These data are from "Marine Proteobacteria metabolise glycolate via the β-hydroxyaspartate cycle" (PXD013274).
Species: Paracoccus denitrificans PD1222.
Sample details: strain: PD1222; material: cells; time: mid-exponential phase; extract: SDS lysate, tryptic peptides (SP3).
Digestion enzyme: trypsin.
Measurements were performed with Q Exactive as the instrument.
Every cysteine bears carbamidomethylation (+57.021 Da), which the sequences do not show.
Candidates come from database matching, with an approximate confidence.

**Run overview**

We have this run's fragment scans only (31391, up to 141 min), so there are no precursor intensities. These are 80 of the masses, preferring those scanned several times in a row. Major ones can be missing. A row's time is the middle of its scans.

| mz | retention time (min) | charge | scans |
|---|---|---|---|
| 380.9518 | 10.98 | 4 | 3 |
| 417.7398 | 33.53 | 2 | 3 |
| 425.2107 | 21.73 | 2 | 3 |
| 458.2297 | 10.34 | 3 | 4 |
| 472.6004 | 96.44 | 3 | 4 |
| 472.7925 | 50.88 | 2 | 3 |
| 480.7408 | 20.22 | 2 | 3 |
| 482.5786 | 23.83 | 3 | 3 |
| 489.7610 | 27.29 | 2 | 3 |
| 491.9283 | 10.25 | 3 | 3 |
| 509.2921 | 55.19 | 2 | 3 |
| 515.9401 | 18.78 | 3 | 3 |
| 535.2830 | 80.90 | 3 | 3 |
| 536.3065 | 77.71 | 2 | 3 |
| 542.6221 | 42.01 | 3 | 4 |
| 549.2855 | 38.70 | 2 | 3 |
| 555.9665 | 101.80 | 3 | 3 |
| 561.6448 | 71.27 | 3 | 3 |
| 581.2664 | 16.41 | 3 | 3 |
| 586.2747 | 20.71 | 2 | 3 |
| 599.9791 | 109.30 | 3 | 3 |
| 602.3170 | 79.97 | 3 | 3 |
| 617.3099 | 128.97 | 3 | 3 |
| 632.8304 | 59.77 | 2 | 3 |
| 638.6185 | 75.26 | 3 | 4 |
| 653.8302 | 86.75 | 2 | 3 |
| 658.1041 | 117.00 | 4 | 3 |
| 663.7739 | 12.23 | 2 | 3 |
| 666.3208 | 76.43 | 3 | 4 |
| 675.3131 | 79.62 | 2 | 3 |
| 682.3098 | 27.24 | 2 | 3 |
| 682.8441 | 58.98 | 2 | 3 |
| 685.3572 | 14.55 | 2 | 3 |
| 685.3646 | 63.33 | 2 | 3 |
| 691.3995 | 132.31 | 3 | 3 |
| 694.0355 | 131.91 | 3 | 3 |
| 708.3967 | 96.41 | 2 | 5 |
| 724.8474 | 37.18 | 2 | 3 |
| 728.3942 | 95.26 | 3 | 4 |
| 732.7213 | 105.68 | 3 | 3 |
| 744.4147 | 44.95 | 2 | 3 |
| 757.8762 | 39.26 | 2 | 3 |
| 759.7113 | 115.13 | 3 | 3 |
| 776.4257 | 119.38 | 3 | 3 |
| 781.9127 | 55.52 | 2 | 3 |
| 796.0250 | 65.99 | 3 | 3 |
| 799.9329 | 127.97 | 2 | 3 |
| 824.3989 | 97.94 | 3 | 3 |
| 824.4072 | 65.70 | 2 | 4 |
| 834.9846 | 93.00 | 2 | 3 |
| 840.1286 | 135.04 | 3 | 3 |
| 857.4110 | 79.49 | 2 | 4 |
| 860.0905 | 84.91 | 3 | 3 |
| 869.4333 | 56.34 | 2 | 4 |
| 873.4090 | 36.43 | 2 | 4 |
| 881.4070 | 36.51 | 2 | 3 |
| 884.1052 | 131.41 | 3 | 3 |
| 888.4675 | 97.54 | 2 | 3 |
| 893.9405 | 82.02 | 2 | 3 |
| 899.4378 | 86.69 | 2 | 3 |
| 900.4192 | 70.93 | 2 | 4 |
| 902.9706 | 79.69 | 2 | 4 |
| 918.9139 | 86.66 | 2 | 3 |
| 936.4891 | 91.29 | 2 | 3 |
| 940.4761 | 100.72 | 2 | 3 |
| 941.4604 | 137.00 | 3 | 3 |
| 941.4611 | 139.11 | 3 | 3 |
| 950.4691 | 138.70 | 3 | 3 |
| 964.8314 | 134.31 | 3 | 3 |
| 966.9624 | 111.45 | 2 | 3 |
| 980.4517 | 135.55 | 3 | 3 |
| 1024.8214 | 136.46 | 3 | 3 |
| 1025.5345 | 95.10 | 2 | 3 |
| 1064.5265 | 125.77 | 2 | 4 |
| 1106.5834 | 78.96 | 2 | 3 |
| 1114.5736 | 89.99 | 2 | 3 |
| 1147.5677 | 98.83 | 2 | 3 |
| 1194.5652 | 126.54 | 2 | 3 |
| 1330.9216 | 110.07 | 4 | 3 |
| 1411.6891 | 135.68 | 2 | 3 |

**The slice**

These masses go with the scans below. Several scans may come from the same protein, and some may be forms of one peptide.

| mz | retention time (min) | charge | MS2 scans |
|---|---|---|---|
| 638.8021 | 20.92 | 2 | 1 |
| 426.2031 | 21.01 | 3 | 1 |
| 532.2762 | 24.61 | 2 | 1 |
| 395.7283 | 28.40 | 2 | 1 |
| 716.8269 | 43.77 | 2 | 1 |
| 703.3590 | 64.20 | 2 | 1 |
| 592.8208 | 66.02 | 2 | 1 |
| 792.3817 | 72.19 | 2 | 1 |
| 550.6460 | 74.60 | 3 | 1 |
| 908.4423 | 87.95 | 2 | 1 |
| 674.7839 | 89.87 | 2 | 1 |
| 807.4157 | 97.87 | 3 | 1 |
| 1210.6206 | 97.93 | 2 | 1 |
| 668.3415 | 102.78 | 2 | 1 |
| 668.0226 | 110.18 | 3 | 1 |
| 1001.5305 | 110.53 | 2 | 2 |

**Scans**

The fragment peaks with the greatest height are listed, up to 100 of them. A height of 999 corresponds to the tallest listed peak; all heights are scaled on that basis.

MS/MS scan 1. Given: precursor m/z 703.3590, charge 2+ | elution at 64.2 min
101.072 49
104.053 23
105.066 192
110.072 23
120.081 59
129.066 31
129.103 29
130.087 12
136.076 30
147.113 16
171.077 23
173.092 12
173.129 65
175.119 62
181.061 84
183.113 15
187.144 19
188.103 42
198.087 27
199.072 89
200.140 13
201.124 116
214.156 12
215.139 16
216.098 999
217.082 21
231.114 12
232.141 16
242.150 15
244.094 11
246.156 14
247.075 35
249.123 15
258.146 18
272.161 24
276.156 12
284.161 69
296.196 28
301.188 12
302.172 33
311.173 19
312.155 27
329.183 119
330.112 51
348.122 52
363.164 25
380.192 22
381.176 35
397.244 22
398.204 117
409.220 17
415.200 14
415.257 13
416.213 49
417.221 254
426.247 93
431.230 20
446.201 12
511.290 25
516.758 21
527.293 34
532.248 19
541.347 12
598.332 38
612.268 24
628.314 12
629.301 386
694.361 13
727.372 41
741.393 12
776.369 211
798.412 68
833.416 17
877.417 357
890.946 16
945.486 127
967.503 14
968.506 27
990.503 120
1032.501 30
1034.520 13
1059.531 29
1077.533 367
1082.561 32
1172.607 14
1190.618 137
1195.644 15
Matched peaks: y1 +R = 175.119, y2 +A = 246.156, y4 +GN = 417.221, y5 +D = 532.248, y6 +P = 629.301, y7 +F = 776.369, y8 +T = 877.417, y9 +L = 990.503, y10 +S = 1077.533, y11 +I = 1190.618, b2 +SQ = 216.098, b3 +I = 329.183, b4 +S = 416.213, y6-NH3 = 612.268, y10-H2O = 1059.531, y11-H2O = 1172.607, b2-H2O = 198.087, b2-NH3 = 199.072, b3-H2O = 311.173, b3-NH3 = 312.155, b4-H2O = 398.204, b5-H2O = 511.290, a2 = 188.103, a3 = 301.188, int. IS-CO = 173.129, int. IS-H2O = 183.113, int. LT-CO = 187.144, int. IS = 201.124, int. QI-CO = 214.156, int. LT = 215.139, int. TF-H2O = 231.114, int. QI = 242.150, int. TF = 249.123, int. SLT-H2O = 284.161, int. SLT = 302.172, int. ISLT = 415.257, immonium Q = 101.072, immonium F = 120.081
Sequence: SQISLTFPDGNAR (confidence 0.99)
Source protein: Threonine--tRNA ligase (thrS, A1B0M2)

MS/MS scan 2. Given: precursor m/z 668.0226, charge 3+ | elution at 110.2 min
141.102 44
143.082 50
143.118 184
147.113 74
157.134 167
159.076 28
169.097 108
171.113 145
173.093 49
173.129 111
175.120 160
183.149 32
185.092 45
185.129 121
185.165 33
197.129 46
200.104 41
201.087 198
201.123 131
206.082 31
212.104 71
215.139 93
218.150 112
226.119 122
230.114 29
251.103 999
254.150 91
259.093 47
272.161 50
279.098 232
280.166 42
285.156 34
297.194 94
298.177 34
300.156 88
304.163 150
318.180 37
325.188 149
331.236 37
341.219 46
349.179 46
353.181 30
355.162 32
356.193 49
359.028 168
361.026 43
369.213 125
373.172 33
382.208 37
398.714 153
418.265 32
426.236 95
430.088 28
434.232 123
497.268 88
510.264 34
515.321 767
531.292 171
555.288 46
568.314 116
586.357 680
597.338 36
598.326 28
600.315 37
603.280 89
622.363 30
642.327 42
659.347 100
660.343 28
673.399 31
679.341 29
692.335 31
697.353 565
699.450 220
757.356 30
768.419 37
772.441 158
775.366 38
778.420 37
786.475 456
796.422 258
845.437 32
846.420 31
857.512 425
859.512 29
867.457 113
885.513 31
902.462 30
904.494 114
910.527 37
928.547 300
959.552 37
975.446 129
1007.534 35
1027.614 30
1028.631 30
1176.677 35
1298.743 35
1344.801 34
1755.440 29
Matched peaks: y1 +K = 147.113, y2 +A = 218.150, y3 +L = 331.236, y4 +S = 418.265, y5 +P = 515.321, y6 +A = 586.357, y7 +I = 699.450, y8 +S = 786.475, y9 +A = 857.512, y10 +A = 928.547, y11 +V = 1027.614, y14 +AAE = 1298.743, b2 +DY = 279.098, b6 = 603.280, b8 +TA = 775.366, b10 +AE = 975.446, y2-NH3 = 201.123, y7-H2O++ = 341.219, b8-H2O = 757.356, a2 = 251.103, int. PA-CO = 141.102, int. AA = 143.082, int. VA-CO = 143.118, int. IA-CO = 157.134, int. AS = 159.076, int. PA = 169.097, int. VA = 171.113, int. TA = 173.093, int. PS = 185.092, int. IA = 185.129, int. AE = 201.087, int. AAS-H2O = 212.104, int. PAG = 226.119, int. AAS = 230.114, int. VTA-H2O = 254.150, int. VTA = 272.161, int. PSL-H2O = 280.166, int. PSL = 298.177, int. AEV = 300.156, int. PAGV = 325.188, int. SIAP = 369.213, int. TAAE = 373.172, int. PAGVT = 426.236
Sequence: DYPAGVTAAEVAASIAPSLAK (confidence 0.99)
Source protein: Threonine--tRNA ligase (thrS, A1B0M2)

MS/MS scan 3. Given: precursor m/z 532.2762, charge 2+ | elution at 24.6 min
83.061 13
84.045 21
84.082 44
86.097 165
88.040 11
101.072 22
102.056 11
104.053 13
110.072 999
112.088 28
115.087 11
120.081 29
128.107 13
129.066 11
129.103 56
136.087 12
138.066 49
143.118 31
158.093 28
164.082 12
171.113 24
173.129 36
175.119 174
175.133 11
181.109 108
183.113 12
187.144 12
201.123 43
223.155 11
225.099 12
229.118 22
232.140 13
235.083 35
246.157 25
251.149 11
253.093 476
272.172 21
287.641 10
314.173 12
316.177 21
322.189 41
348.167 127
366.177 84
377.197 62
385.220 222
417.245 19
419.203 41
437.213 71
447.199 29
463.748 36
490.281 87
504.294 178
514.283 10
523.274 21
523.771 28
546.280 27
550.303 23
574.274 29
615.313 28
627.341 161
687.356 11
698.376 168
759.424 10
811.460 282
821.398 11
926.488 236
Matched peaks: y1 +R = 175.119, y2 +A = 246.157, y3 +M = 377.197, y4 +I = 490.281, y5 +H = 627.341, y5++ = 314.173, y6 +A = 698.376, y7 +L = 811.460, y8 +D = 926.488, y8++ = 463.748, b2 +HD = 253.093, b3 +L = 366.177, b4 +A = 437.213, b5 +H = 574.274, b5++ = 287.641, b6 +I = 687.356, y1-NH3 = 158.093, b2-H2O = 235.083, b3-H2O = 348.167, b4-H2O = 419.203, a2 = 225.099, a5 = 546.280, precursor-H2O++ = 523.274, int. DL-CO = 201.123, int. HI-CO = 223.155, int. DL = 229.118, int. HI = 251.149, int. LAH = 322.189, immonium L/I = 86.097, immonium D = 88.040, immonium M = 104.053, immonium H = 110.072, immonium R-NH3 = 112.088
Sequence: HDLAHIMAR (confidence 0.99)
Source protein: Threonine--tRNA ligase (thrS, A1B0M2)

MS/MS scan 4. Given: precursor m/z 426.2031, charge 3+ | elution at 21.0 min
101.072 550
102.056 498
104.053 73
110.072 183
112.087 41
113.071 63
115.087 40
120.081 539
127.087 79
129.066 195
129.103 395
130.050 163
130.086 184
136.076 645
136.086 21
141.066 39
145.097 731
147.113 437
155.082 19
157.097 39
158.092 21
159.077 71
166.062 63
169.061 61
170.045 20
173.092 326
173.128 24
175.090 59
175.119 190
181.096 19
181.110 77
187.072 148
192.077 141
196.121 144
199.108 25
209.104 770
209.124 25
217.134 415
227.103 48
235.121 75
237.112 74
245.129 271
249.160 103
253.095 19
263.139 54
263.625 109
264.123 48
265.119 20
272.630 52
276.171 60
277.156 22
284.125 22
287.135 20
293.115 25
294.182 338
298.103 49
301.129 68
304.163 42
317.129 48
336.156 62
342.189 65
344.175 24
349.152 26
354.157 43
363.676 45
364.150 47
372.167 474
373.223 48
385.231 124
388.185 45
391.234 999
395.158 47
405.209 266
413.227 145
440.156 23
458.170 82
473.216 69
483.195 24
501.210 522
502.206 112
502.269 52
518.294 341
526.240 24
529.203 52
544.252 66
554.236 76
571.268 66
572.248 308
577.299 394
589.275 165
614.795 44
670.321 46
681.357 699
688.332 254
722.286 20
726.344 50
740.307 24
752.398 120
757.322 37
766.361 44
Matched peaks: y1 +K = 147.113, y2 +F = 294.182, y3 +P = 391.234, y3++ = 196.121, y5 +GE = 577.299, b2 +AH = 209.104, b3 +Y = 372.167, b4 +E = 501.210, b5 +A = 572.248, b7 +QG = 757.322, y1-H2O = 129.103, y1-NH3 = 130.086, y2-H2O = 276.171, y2-NH3 = 277.156, y3-H2O = 373.223, y4-H2O = 502.269, y6-NH3 = 688.332, y9-NH3++ = 526.240, b3-H2O = 354.157, b4-H2O = 483.195, b5-H2O = 554.236, b7-NH3 = 740.307, a2 = 181.110, a3 = 344.175, a4 = 473.216, a5 = 544.252, int. GE-CO = 159.077, int. GE-H2O = 169.061, int. GE = 187.072, int. EP-CO = 199.108, int. PF-CO = 217.134, int. EP = 227.103, int. PF = 245.129, int. YE-CO = 265.119, int. GEP = 284.125, int. YE = 293.115, int. HY = 301.129, int. YEA = 364.150, immonium Q = 101.072, immonium E = 102.056, immonium H = 110.072, immonium F = 120.081, immonium Y = 136.076
Sequence: AHYEAQGEPFK (confidence 0.99)
Source protein: Threonine--tRNA ligase (thrS, A1B0M2)

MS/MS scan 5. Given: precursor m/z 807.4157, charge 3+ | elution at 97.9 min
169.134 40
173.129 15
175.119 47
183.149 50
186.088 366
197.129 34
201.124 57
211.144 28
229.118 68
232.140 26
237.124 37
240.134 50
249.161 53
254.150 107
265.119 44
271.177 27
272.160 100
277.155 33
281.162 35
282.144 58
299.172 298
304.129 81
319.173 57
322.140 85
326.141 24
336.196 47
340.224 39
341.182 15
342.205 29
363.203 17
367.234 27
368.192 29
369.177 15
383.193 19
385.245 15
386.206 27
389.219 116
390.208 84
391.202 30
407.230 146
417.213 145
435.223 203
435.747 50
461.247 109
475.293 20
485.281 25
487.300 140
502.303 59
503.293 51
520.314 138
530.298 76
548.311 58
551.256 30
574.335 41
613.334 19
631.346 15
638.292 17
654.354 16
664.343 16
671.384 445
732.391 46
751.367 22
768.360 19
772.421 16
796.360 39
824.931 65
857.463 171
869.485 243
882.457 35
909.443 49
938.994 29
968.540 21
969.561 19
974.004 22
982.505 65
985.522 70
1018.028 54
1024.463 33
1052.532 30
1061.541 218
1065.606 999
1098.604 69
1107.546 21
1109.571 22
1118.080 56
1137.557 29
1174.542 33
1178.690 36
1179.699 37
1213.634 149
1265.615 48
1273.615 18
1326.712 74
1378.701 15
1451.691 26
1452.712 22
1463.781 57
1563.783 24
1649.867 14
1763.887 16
Matched peaks: y1 +R = 175.119, y2 +G = 232.140, y3 +S = 319.173, y4 +A = 390.208, y5 +A = 461.247, y6 +I = 574.335, y7 +P = 671.384, y7++ = 336.196, y8 +W = 857.463, y9 +Q = 985.522, y10 +L = 1098.604, y11 +D = 1213.634, y12 +I = 1326.712, y13 +H = 1463.781, y13++ = 732.391, y15++ +GQ = 824.931, y16 +D = 1763.887, y17++ +L = 938.994, y18++ +S = 982.505, y19++ +A = 1018.028, y20++ +S = 1061.541, y21++ +I = 1118.080, b2 +NA = 186.088, b3 +I = 299.172, b4 +S = 386.206, b15 = 1563.783, y7-NH3 = 654.354, y20-H2O++ = 1052.532, y21-NH3++ = 1109.571, b3-H2O = 281.162, b3-NH3 = 282.144, b4-H2O = 368.192, b4-NH3 = 369.177, a3 = 271.177, int. IS-CO = 173.129, int. PI-CO = 183.149, int. IS = 201.124, int. PI = 211.144, int. LD = 229.118, int. IDL = 342.205
Sequence: NAISASLDGQHIDLQWPIAASGR (confidence 0.99)
Source protein: Threonine--tRNA ligase (thrS, A1B0M2)
Likely co-fragmented peptide: LGTYIPVPGIDGAALR [z=2] - b3 = 272.160, b4 = 435.223, y5 = 487.300, b5 = 548.311, y9 = 869.485, y11 = 1065.606, y12 = 1178.690

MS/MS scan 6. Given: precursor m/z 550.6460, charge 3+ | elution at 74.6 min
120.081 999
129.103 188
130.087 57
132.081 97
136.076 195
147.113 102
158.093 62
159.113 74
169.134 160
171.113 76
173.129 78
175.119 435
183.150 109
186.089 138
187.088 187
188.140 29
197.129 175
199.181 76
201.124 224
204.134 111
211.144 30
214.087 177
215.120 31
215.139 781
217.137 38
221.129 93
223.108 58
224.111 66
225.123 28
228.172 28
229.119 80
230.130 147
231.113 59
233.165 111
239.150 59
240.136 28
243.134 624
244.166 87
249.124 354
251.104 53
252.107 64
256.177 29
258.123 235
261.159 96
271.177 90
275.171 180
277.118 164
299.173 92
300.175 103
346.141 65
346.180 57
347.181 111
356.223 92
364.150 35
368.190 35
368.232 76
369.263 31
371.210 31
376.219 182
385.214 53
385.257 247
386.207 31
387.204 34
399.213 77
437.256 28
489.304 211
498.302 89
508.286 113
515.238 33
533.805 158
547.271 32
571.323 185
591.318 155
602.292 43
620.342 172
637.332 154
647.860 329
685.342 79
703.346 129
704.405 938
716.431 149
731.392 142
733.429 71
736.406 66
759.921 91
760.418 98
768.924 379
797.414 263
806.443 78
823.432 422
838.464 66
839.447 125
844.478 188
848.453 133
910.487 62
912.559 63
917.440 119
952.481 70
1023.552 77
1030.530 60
Matched peaks: y1 +R = 175.119, y3 +PI = 385.257, y5 +GE = 571.323, y7 +PE = 797.414, y7++ = 399.213, y9++ +RI = 533.805, y10++ +D = 591.318, y11++ +L = 647.860, y12++ +L = 704.405, y13++ +E = 768.924, b2 +IE = 243.134, b3 +L = 356.223, y1-NH3 = 158.093, y2-NH3 = 271.177, y3-NH3 = 368.232, y13-H2O++ = 759.921, y13-NH3++ = 760.418, b2-H2O = 225.123, a2 = 215.139, int. LLDR = 498.302
Sequence: IELLDRIPEGEPIR (confidence 0.99)
Source protein: Threonine--tRNA ligase (thrS, A1B0M2)
Likely co-fragmented peptide: KVQMDTVDLMLTAGK [z=3] - y1 = 147.113, y2 = 204.134, b2 = 228.172, y3 = 275.171, y4 = 376.219, y5 = 489.304, y6 = 620.342, b6 = 703.346, y7 = 733.429, y8 = 848.453, b8 = 917.440, b9 = 1030.530

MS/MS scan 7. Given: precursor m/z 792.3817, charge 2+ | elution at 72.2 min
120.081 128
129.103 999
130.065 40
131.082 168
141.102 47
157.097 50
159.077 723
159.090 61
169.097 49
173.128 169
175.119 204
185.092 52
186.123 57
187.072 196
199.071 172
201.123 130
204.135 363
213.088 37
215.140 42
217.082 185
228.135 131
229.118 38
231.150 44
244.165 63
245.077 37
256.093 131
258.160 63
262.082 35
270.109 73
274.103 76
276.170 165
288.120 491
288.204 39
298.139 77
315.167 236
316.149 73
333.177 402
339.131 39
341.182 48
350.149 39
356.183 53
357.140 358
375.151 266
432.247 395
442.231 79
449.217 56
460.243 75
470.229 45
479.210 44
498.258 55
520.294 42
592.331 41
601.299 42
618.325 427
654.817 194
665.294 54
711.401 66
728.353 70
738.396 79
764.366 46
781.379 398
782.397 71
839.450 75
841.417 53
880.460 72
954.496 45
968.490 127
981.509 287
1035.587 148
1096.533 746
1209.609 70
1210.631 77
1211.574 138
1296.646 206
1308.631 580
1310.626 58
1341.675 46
Matched peaks: y2 +GK = 204.135, y3 +E = 333.177, y4 +V = 432.247, y5 +W = 618.325, y6 +Y = 781.379, y7 +V = 880.460, y8 +T = 981.509, y9 +D = 1096.533, y10 +I = 1209.609, y11 +S = 1296.646, b2 +TG = 159.077, b3 +E = 288.120, b4 +S = 375.151, y1-H2O = 129.103, y2-H2O = 186.123, y3-H2O = 315.167, y3-NH3 = 316.149, y5-NH3 = 601.299, y6-NH3 = 764.366, b3-H2O = 270.109, b4-H2O = 357.140, b5-H2O = 470.229, a2 = 131.082, int. SI-CO = 173.128, int. GE = 187.072, int. ES-H2O = 199.071, int. SI = 201.123, int. ES = 217.082, int. ID = 229.118, int. GES-H2O = 256.093, int. GES = 274.103, int. YW = 350.149, int. VYW = 449.217, immonium W = 159.090
Sequence: TGESIDTVYWVEGK (confidence 0.99)
Source protein: Murein endopeptidase K (Pden_1238, A1B1E9)
Likely co-fragmented peptide: KFPDQETFATMIR [z=2] - y1 = 175.119, b2 = 276.170, y2 = 288.204, y4 = 520.294, y6 = 738.396, y7 = 839.450, y8 = 968.490, y10 = 1211.574, y11 = 1308.631

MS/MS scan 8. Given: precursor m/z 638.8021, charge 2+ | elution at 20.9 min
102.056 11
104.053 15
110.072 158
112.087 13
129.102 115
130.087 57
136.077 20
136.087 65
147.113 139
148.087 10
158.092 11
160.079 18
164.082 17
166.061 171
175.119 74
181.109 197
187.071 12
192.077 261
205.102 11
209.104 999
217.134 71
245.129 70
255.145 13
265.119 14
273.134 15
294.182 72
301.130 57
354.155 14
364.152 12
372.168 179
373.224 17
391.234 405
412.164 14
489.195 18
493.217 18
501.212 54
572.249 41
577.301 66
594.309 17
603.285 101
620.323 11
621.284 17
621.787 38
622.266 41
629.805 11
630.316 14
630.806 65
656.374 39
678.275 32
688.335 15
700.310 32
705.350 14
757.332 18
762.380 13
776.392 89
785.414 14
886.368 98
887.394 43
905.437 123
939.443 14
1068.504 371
Same neutral mass as scan 4, in a different charge state and at about the same time. The peaks in common include scan 4's b3, b4, b5, b7, y1, y2, y3 and y5.
Matched peaks: y1 +K = 147.113, y2 +F = 294.182, y3 +P = 391.234, y5 +GE = 577.301, y6 +Q = 705.350, y7 +A = 776.392, y8 +E = 905.437, y9 +Y = 1068.504, y10++ +H = 603.285, b2 +AH = 209.104, b3 +Y = 372.168, b4 +E = 501.212, b5 +A = 572.249, b6 +Q = 700.310, b7 +G = 757.332, b8 +E = 886.368, y1-H2O = 129.102, y1-NH3 = 130.087, y3-H2O = 373.224, y6-NH3 = 688.335, b3-H2O = 354.155, a2 = 181.109, precursor-H2O++ = 629.805, int. GE = 187.071, int. PF-CO = 217.134, int. PF = 245.129, int. HY-CO = 273.134, int. HY = 301.130, int. YEA = 364.152, immonium E = 102.056, immonium H = 110.072, immonium Y = 136.077
Sequence: AHYEAQGEPFK (confidence 0.99)
Source protein: Threonine--tRNA ligase (thrS, A1B0M2)

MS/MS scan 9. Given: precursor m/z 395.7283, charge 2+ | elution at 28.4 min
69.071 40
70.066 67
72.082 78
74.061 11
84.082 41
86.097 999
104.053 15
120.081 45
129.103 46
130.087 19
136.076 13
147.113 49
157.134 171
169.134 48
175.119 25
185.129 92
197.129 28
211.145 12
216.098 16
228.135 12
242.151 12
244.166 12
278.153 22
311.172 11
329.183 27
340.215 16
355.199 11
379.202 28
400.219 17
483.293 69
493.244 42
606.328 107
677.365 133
Matched peaks: y1 +K = 147.113, y2 +M = 278.153, y3 +T = 379.202, y4 +N = 493.244, y5 +I = 606.328, y6 +A = 677.365, b2 +IA = 185.129, y1-H2O = 129.103, y1-NH3 = 130.087, a2 = 157.134, int. NT = 216.098, int. IN = 228.135, int. INT-H2O = 311.172, int. INT = 329.183, int. AINT = 400.219, immonium T = 74.061, immonium K-NH3 = 84.082, immonium L/I = 86.097, immonium M = 104.053
Sequence: IAINTMK (confidence 0.99)
Source protein: Threonine--tRNA ligase (thrS, A1B0M2)

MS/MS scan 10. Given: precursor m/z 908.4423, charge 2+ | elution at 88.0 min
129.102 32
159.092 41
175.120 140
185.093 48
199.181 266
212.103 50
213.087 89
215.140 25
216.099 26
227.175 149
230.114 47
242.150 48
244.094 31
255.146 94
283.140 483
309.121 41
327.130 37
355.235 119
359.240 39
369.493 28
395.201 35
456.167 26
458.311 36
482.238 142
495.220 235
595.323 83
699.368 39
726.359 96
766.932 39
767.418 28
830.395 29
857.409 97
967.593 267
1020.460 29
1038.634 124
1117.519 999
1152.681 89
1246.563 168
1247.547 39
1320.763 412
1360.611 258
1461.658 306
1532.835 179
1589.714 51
Matched peaks: y1 +R = 175.120, y3 +GY = 395.201, y4 +S = 482.238, y5 +L = 595.323, y6 +M = 726.359, y7 +M = 857.409, y8 +Y = 1020.460, y9 +P = 1117.519, y10 +E = 1246.563, y11 +N = 1360.611, y12 +T = 1461.658, y13 +Q = 1589.714, b2 +LL = 227.175, b3 +Q = 355.235, b6 +TNE = 699.368, a2 = 199.181, int. QT-H2O = 212.103, int. TN = 216.099, int. QT = 230.114, int. LQ = 242.150, int. NE = 244.094
Sequence: LLQTNEPYMMLSGYR (confidence 0.99)
Source protein: Murein endopeptidase K (Pden_1238, A1B1E9)

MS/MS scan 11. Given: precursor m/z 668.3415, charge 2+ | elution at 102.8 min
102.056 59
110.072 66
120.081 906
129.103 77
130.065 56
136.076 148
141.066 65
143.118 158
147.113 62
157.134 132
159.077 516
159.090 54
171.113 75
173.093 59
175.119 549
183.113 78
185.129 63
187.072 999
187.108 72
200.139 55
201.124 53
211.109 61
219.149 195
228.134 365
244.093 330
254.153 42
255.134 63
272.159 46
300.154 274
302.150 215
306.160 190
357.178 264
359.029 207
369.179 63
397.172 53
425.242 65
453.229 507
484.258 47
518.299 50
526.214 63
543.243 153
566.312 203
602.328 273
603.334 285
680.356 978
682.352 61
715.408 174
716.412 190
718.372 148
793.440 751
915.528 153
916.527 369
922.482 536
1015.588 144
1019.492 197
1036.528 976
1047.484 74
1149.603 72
Matched peaks: y1 +R = 175.119, y2 +M = 306.160, y3 +F = 453.229, y4 +I = 566.312, y5 +N = 680.356, y6 +I = 793.440, y7 +E = 922.482, y8 +N = 1036.528, y9 +L = 1149.603, b2 +DA = 187.072, b3 +L = 300.154, b5 +NE = 543.243, y8-NH3 = 1019.492, b4-NH3 = 397.172, b5-NH3 = 526.214, a2 = 159.077, a3 = 272.159, int. AL-CO = 157.134, int. AL = 185.129, int. LN-CO = 200.139, int. LN = 228.134, int. NE = 244.093, int. LNE = 357.178, immonium E = 102.056, immonium F = 120.081
Sequence: DALNEINIFMR (confidence 0.99)
Source protein: Murein endopeptidase K (Pden_1238, A1B1E9)

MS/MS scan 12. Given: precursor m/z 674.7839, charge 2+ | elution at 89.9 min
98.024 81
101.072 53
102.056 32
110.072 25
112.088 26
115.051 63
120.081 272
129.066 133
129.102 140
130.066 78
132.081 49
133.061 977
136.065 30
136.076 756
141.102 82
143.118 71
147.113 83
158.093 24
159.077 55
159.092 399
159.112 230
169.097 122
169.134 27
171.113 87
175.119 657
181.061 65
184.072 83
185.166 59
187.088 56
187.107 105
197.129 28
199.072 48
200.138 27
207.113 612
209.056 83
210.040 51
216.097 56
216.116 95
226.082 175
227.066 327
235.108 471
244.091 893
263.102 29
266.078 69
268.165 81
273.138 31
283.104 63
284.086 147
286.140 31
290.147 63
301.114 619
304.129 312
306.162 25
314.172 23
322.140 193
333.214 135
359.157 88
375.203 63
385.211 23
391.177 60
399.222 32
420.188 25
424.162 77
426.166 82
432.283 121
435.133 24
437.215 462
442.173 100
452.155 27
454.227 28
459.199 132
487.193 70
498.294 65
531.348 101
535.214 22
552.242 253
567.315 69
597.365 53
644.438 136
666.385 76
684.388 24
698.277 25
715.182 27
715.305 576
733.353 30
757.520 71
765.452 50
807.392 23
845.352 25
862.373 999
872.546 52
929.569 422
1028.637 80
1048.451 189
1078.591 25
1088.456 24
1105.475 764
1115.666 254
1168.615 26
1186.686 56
Matched peaks: y1 +R = 175.119, y2 +D = 290.147, y3 +F = 437.215, y4 +D = 552.242, y5 +Y = 715.305, y6 +F = 862.373, y7 +W = 1048.451, y8 +G = 1105.475, b2 +DQ = 244.091, b3 +G = 301.114, b4 +W = 487.193, y1-NH3 = 158.093, y3-NH3 = 420.188, y4-NH3 = 535.214, y5-NH3 = 698.277, y6-NH3 = 845.352, y8-NH3 = 1088.456, b2-H2O = 226.082, b2-NH3 = 227.066, b3-H2O = 283.104, b3-NH3 = 284.086, a2 = 216.097, a4 = 459.199, int. DF = 263.102, int. GWF = 391.177, int. FYD = 426.166, immonium Q = 101.072, immonium R-NH3 = 112.088, immonium F = 120.081, immonium Y = 136.076, immonium W = 159.092
Sequence: DQGWFYDFDR (confidence 0.99)
Source protein: Threonine--tRNA ligase (thrS, A1B0M2)
Likely co-fragmented peptide: YASVGDIIVVSVK [z=2] - y1 = 147.113, b2 = 235.108, b3 = 322.140, y3 = 333.214, y4 = 432.283, y5 = 531.348, y6 = 644.438, y7 = 757.520, y8 = 872.546, y9 = 929.569, y10 = 1028.637, y11 = 1115.666

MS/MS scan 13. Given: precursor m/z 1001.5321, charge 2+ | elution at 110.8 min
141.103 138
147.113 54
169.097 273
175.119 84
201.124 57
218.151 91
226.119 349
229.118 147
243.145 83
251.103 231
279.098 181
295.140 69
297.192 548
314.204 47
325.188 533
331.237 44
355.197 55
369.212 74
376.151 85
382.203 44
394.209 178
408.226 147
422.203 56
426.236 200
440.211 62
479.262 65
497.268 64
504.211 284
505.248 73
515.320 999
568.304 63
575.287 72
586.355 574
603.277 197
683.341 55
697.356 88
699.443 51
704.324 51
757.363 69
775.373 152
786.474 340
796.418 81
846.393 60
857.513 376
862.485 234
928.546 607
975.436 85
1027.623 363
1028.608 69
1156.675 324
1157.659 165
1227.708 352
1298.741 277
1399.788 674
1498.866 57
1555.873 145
The same neutral mass as scan 2, in a different charge state. Recurring here: scan 2's y5, y6, y7, y8, y9, y10, y11 and y14.
Matched peaks: y1 +K = 147.113, y2 +A = 218.151, y3 +L = 331.237, y5 +PS = 515.320, y6 +A = 586.355, y7 +I = 699.443, y8 +S = 786.474, y9 +A = 857.513, y10 +A = 928.546, y11 +V = 1027.623, y12 +E = 1156.675, y13 +A = 1227.708, y14 +A = 1298.741, y15 +T = 1399.788, y16 +V = 1498.866, y17 +G = 1555.873, y19++ +PA = 862.485, b2 +DY = 279.098, b3 +P = 376.151, b5 +AG = 504.211, b6 +V = 603.277, b7 +T = 704.324, b8 +A = 775.373, b9 +A = 846.393, b10 +E = 975.436, y2-NH3 = 201.124, y3-NH3 = 314.204, b8-H2O = 757.363, a2 = 251.103, a6 = 575.287, int. PA-CO = 141.103, int. PA = 169.097, int. PAG = 226.119, int. EV = 229.118, int. PAGV = 325.188, int. SIAP = 369.212, int. PAGVT = 426.236
Sequence: DYPAGVTAAEVAASIAPSLAK (confidence 0.99)
Source protein: Threonine--tRNA ligase (thrS, A1B0M2)

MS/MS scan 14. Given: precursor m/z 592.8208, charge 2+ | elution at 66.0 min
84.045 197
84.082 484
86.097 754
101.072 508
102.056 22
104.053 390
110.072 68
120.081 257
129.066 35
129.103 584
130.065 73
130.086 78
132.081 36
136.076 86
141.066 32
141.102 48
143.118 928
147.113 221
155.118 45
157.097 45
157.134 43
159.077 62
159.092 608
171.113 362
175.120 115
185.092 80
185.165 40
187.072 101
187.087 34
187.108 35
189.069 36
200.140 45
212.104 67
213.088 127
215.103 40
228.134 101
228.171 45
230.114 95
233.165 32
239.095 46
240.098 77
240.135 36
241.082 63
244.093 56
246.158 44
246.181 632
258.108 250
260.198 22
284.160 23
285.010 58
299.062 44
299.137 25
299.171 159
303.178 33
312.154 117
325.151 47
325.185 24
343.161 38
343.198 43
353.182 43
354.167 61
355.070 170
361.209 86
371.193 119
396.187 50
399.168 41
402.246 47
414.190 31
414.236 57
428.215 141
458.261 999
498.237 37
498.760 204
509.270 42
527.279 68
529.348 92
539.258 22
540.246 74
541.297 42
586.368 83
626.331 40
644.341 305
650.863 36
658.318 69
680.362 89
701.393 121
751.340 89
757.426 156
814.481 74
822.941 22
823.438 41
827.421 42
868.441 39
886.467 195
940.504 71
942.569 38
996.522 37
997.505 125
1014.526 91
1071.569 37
Matched peaks: y1 +K = 147.113, y2 +V = 246.181, y3 +D = 361.209, y4 +P = 458.261, y5 +W = 644.341, y6 +L = 757.426, y7 +E = 886.467, y8 +Q = 1014.526, b2 +AV = 171.113, b3 +Q = 299.171, b4 +E = 428.215, b5 +L = 541.297, y1-H2O = 129.103, y1-NH3 = 130.086, y2-H2O = 228.171, y3-H2O = 343.198, y5-H2O = 626.331, y8-H2O = 996.522, y8-NH3 = 997.505, y8-H2O++ = 498.760, a2 = 143.118, int. PD-CO = 185.092, int. DV-CO = 187.108, int. VQ-CO = 200.140, int. PD = 213.088, int. DV = 215.103, int. VQ = 228.134, int. QE-CO = 230.114, int. QE-H2O = 240.098, int. QE = 258.108, int. PDV = 312.154, int. QEL-H2O = 353.182, int. QEL = 371.193, int. WPD = 399.168, int. WPDV = 498.237, immonium E-H2O = 84.045, immonium K-NH3 = 84.082, immonium L/I = 86.097, immonium Q = 101.072, immonium E = 102.056, immonium W = 159.092
Sequence: AVQELWPDVK (confidence 0.80); AVQEIWPDVK (confidence 0.20)
Source protein: Threonine--tRNA ligase (thrS, A1B0M2)

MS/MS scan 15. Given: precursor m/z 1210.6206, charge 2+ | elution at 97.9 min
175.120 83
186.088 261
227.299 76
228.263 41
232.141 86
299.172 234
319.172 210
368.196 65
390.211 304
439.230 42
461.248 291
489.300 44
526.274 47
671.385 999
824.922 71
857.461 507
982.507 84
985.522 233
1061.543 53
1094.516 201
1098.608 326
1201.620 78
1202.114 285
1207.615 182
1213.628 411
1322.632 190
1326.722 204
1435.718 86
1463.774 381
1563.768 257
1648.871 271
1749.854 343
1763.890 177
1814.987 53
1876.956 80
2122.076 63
The same neutral mass as scan 5, at another charge and at about the same time. The peaks in common include scan 5's y10, y11, y12, y13, y15++, y16, y18++ and y20++.
Matched peaks: y1 +R = 175.120, y2 +G = 232.141, y3 +S = 319.172, y4 +A = 390.211, y5 +A = 461.248, y7 +PI = 671.385, y8 +W = 857.461, y9 +Q = 985.522, y10 +L = 1098.608, y11 +D = 1213.628, y12 +I = 1326.722, y13 +H = 1463.774, y15 +GQ = 1648.871, y15++ = 824.922, y16 +D = 1763.890, y17 +L = 1876.956, y18++ +S = 982.507, y20 +SA = 2122.076, y20++ = 1061.543, b2 +NA = 186.088, b3 +I = 299.172, b11 = 1094.516, b12 +I = 1207.615, b13 +D = 1322.632, b14 +L = 1435.718, b15 +Q = 1563.768, b16 +W = 1749.854, b4-H2O = 368.196, b5-H2O = 439.230, precursor-H2O++ = 1201.620, precursor-NH3++ = 1202.114
Sequence: NAISASLDGQHIDLQWPIAASGR (confidence 0.99)
Source protein: Threonine--tRNA ligase (thrS, A1B0M2)

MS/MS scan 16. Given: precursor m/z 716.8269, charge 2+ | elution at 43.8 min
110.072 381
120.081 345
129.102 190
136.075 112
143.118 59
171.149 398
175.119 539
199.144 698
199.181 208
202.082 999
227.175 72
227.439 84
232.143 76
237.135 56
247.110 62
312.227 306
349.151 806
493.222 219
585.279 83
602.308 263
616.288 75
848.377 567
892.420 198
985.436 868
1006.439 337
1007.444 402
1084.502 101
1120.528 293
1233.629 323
Matched peaks: y1 +R = 175.119, y5 = 602.308, y7 +MD = 848.377, y8 +H = 985.436, y8++ = 493.222, y9 +V = 1084.502, y10++ +F = 616.288, b2 +SN = 202.082, b3 +F = 349.151, b5 +VH = 585.279, int. VH = 237.135, immonium H = 110.072, immonium F = 120.081
Sequence: SNFVHMDCGPIR (confidence 0.99)
Source protein: Murein endopeptidase K (Pden_1238, A1B1E9)

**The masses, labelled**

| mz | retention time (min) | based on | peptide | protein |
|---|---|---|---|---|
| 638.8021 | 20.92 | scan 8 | AHYEAQGEPFK | thrS |
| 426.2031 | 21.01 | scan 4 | AHYEAQGEPFK | thrS |
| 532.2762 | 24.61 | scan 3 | HDLAHIMAR | thrS |
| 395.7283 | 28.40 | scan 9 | IAINTMK | thrS |
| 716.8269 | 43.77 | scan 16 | SNFVHMDCGPIR | Murein endopeptidase K (A1B1E9) |
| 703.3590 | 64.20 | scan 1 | SQISLTFPDGNAR | thrS |
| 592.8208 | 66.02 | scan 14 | AVQELWPDVK (I or L uncertain) | thrS |
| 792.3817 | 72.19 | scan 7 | TGESIDTVYWVEGK | Murein endopeptidase K (A1B1E9) |
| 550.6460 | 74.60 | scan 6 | IELLDRIPEGEPIR | thrS |
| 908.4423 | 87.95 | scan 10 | LLQTNEPYMMLSGYR | Murein endopeptidase K (A1B1E9) |
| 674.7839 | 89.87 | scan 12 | DQGWFYDFDR | thrS |
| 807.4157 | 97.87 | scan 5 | NAISASLDGQHIDLQWPIAASGR | thrS |
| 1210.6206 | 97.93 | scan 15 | NAISASLDGQHIDLQWPIAASGR | thrS |
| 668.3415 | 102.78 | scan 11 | DALNEINIFMR | Murein endopeptidase K (A1B1E9) |
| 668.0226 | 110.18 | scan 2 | DYPAGVTAAEVAASIAPSLAK | thrS |
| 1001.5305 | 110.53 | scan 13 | DYPAGVTAAEVAASIAPSLAK | thrS |

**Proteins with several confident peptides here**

- Scans 1, 2, 3, 4, 5, 6, 8, 9, 12, 13, 14 and 15: 9 peptides of Threonine--tRNA ligase (thrS, A1B0M2). These scans cover residues 2-65, 76-94, 102-111 and 149-173 of its 648 residues.
- Scans 7, 10, 11 and 16: 4 peptides of Murein endopeptidase K (Pden_1238, A1B1E9). These scans cover residues 49-62, 66-76, 100-114 and 171-182 of its 186 residues.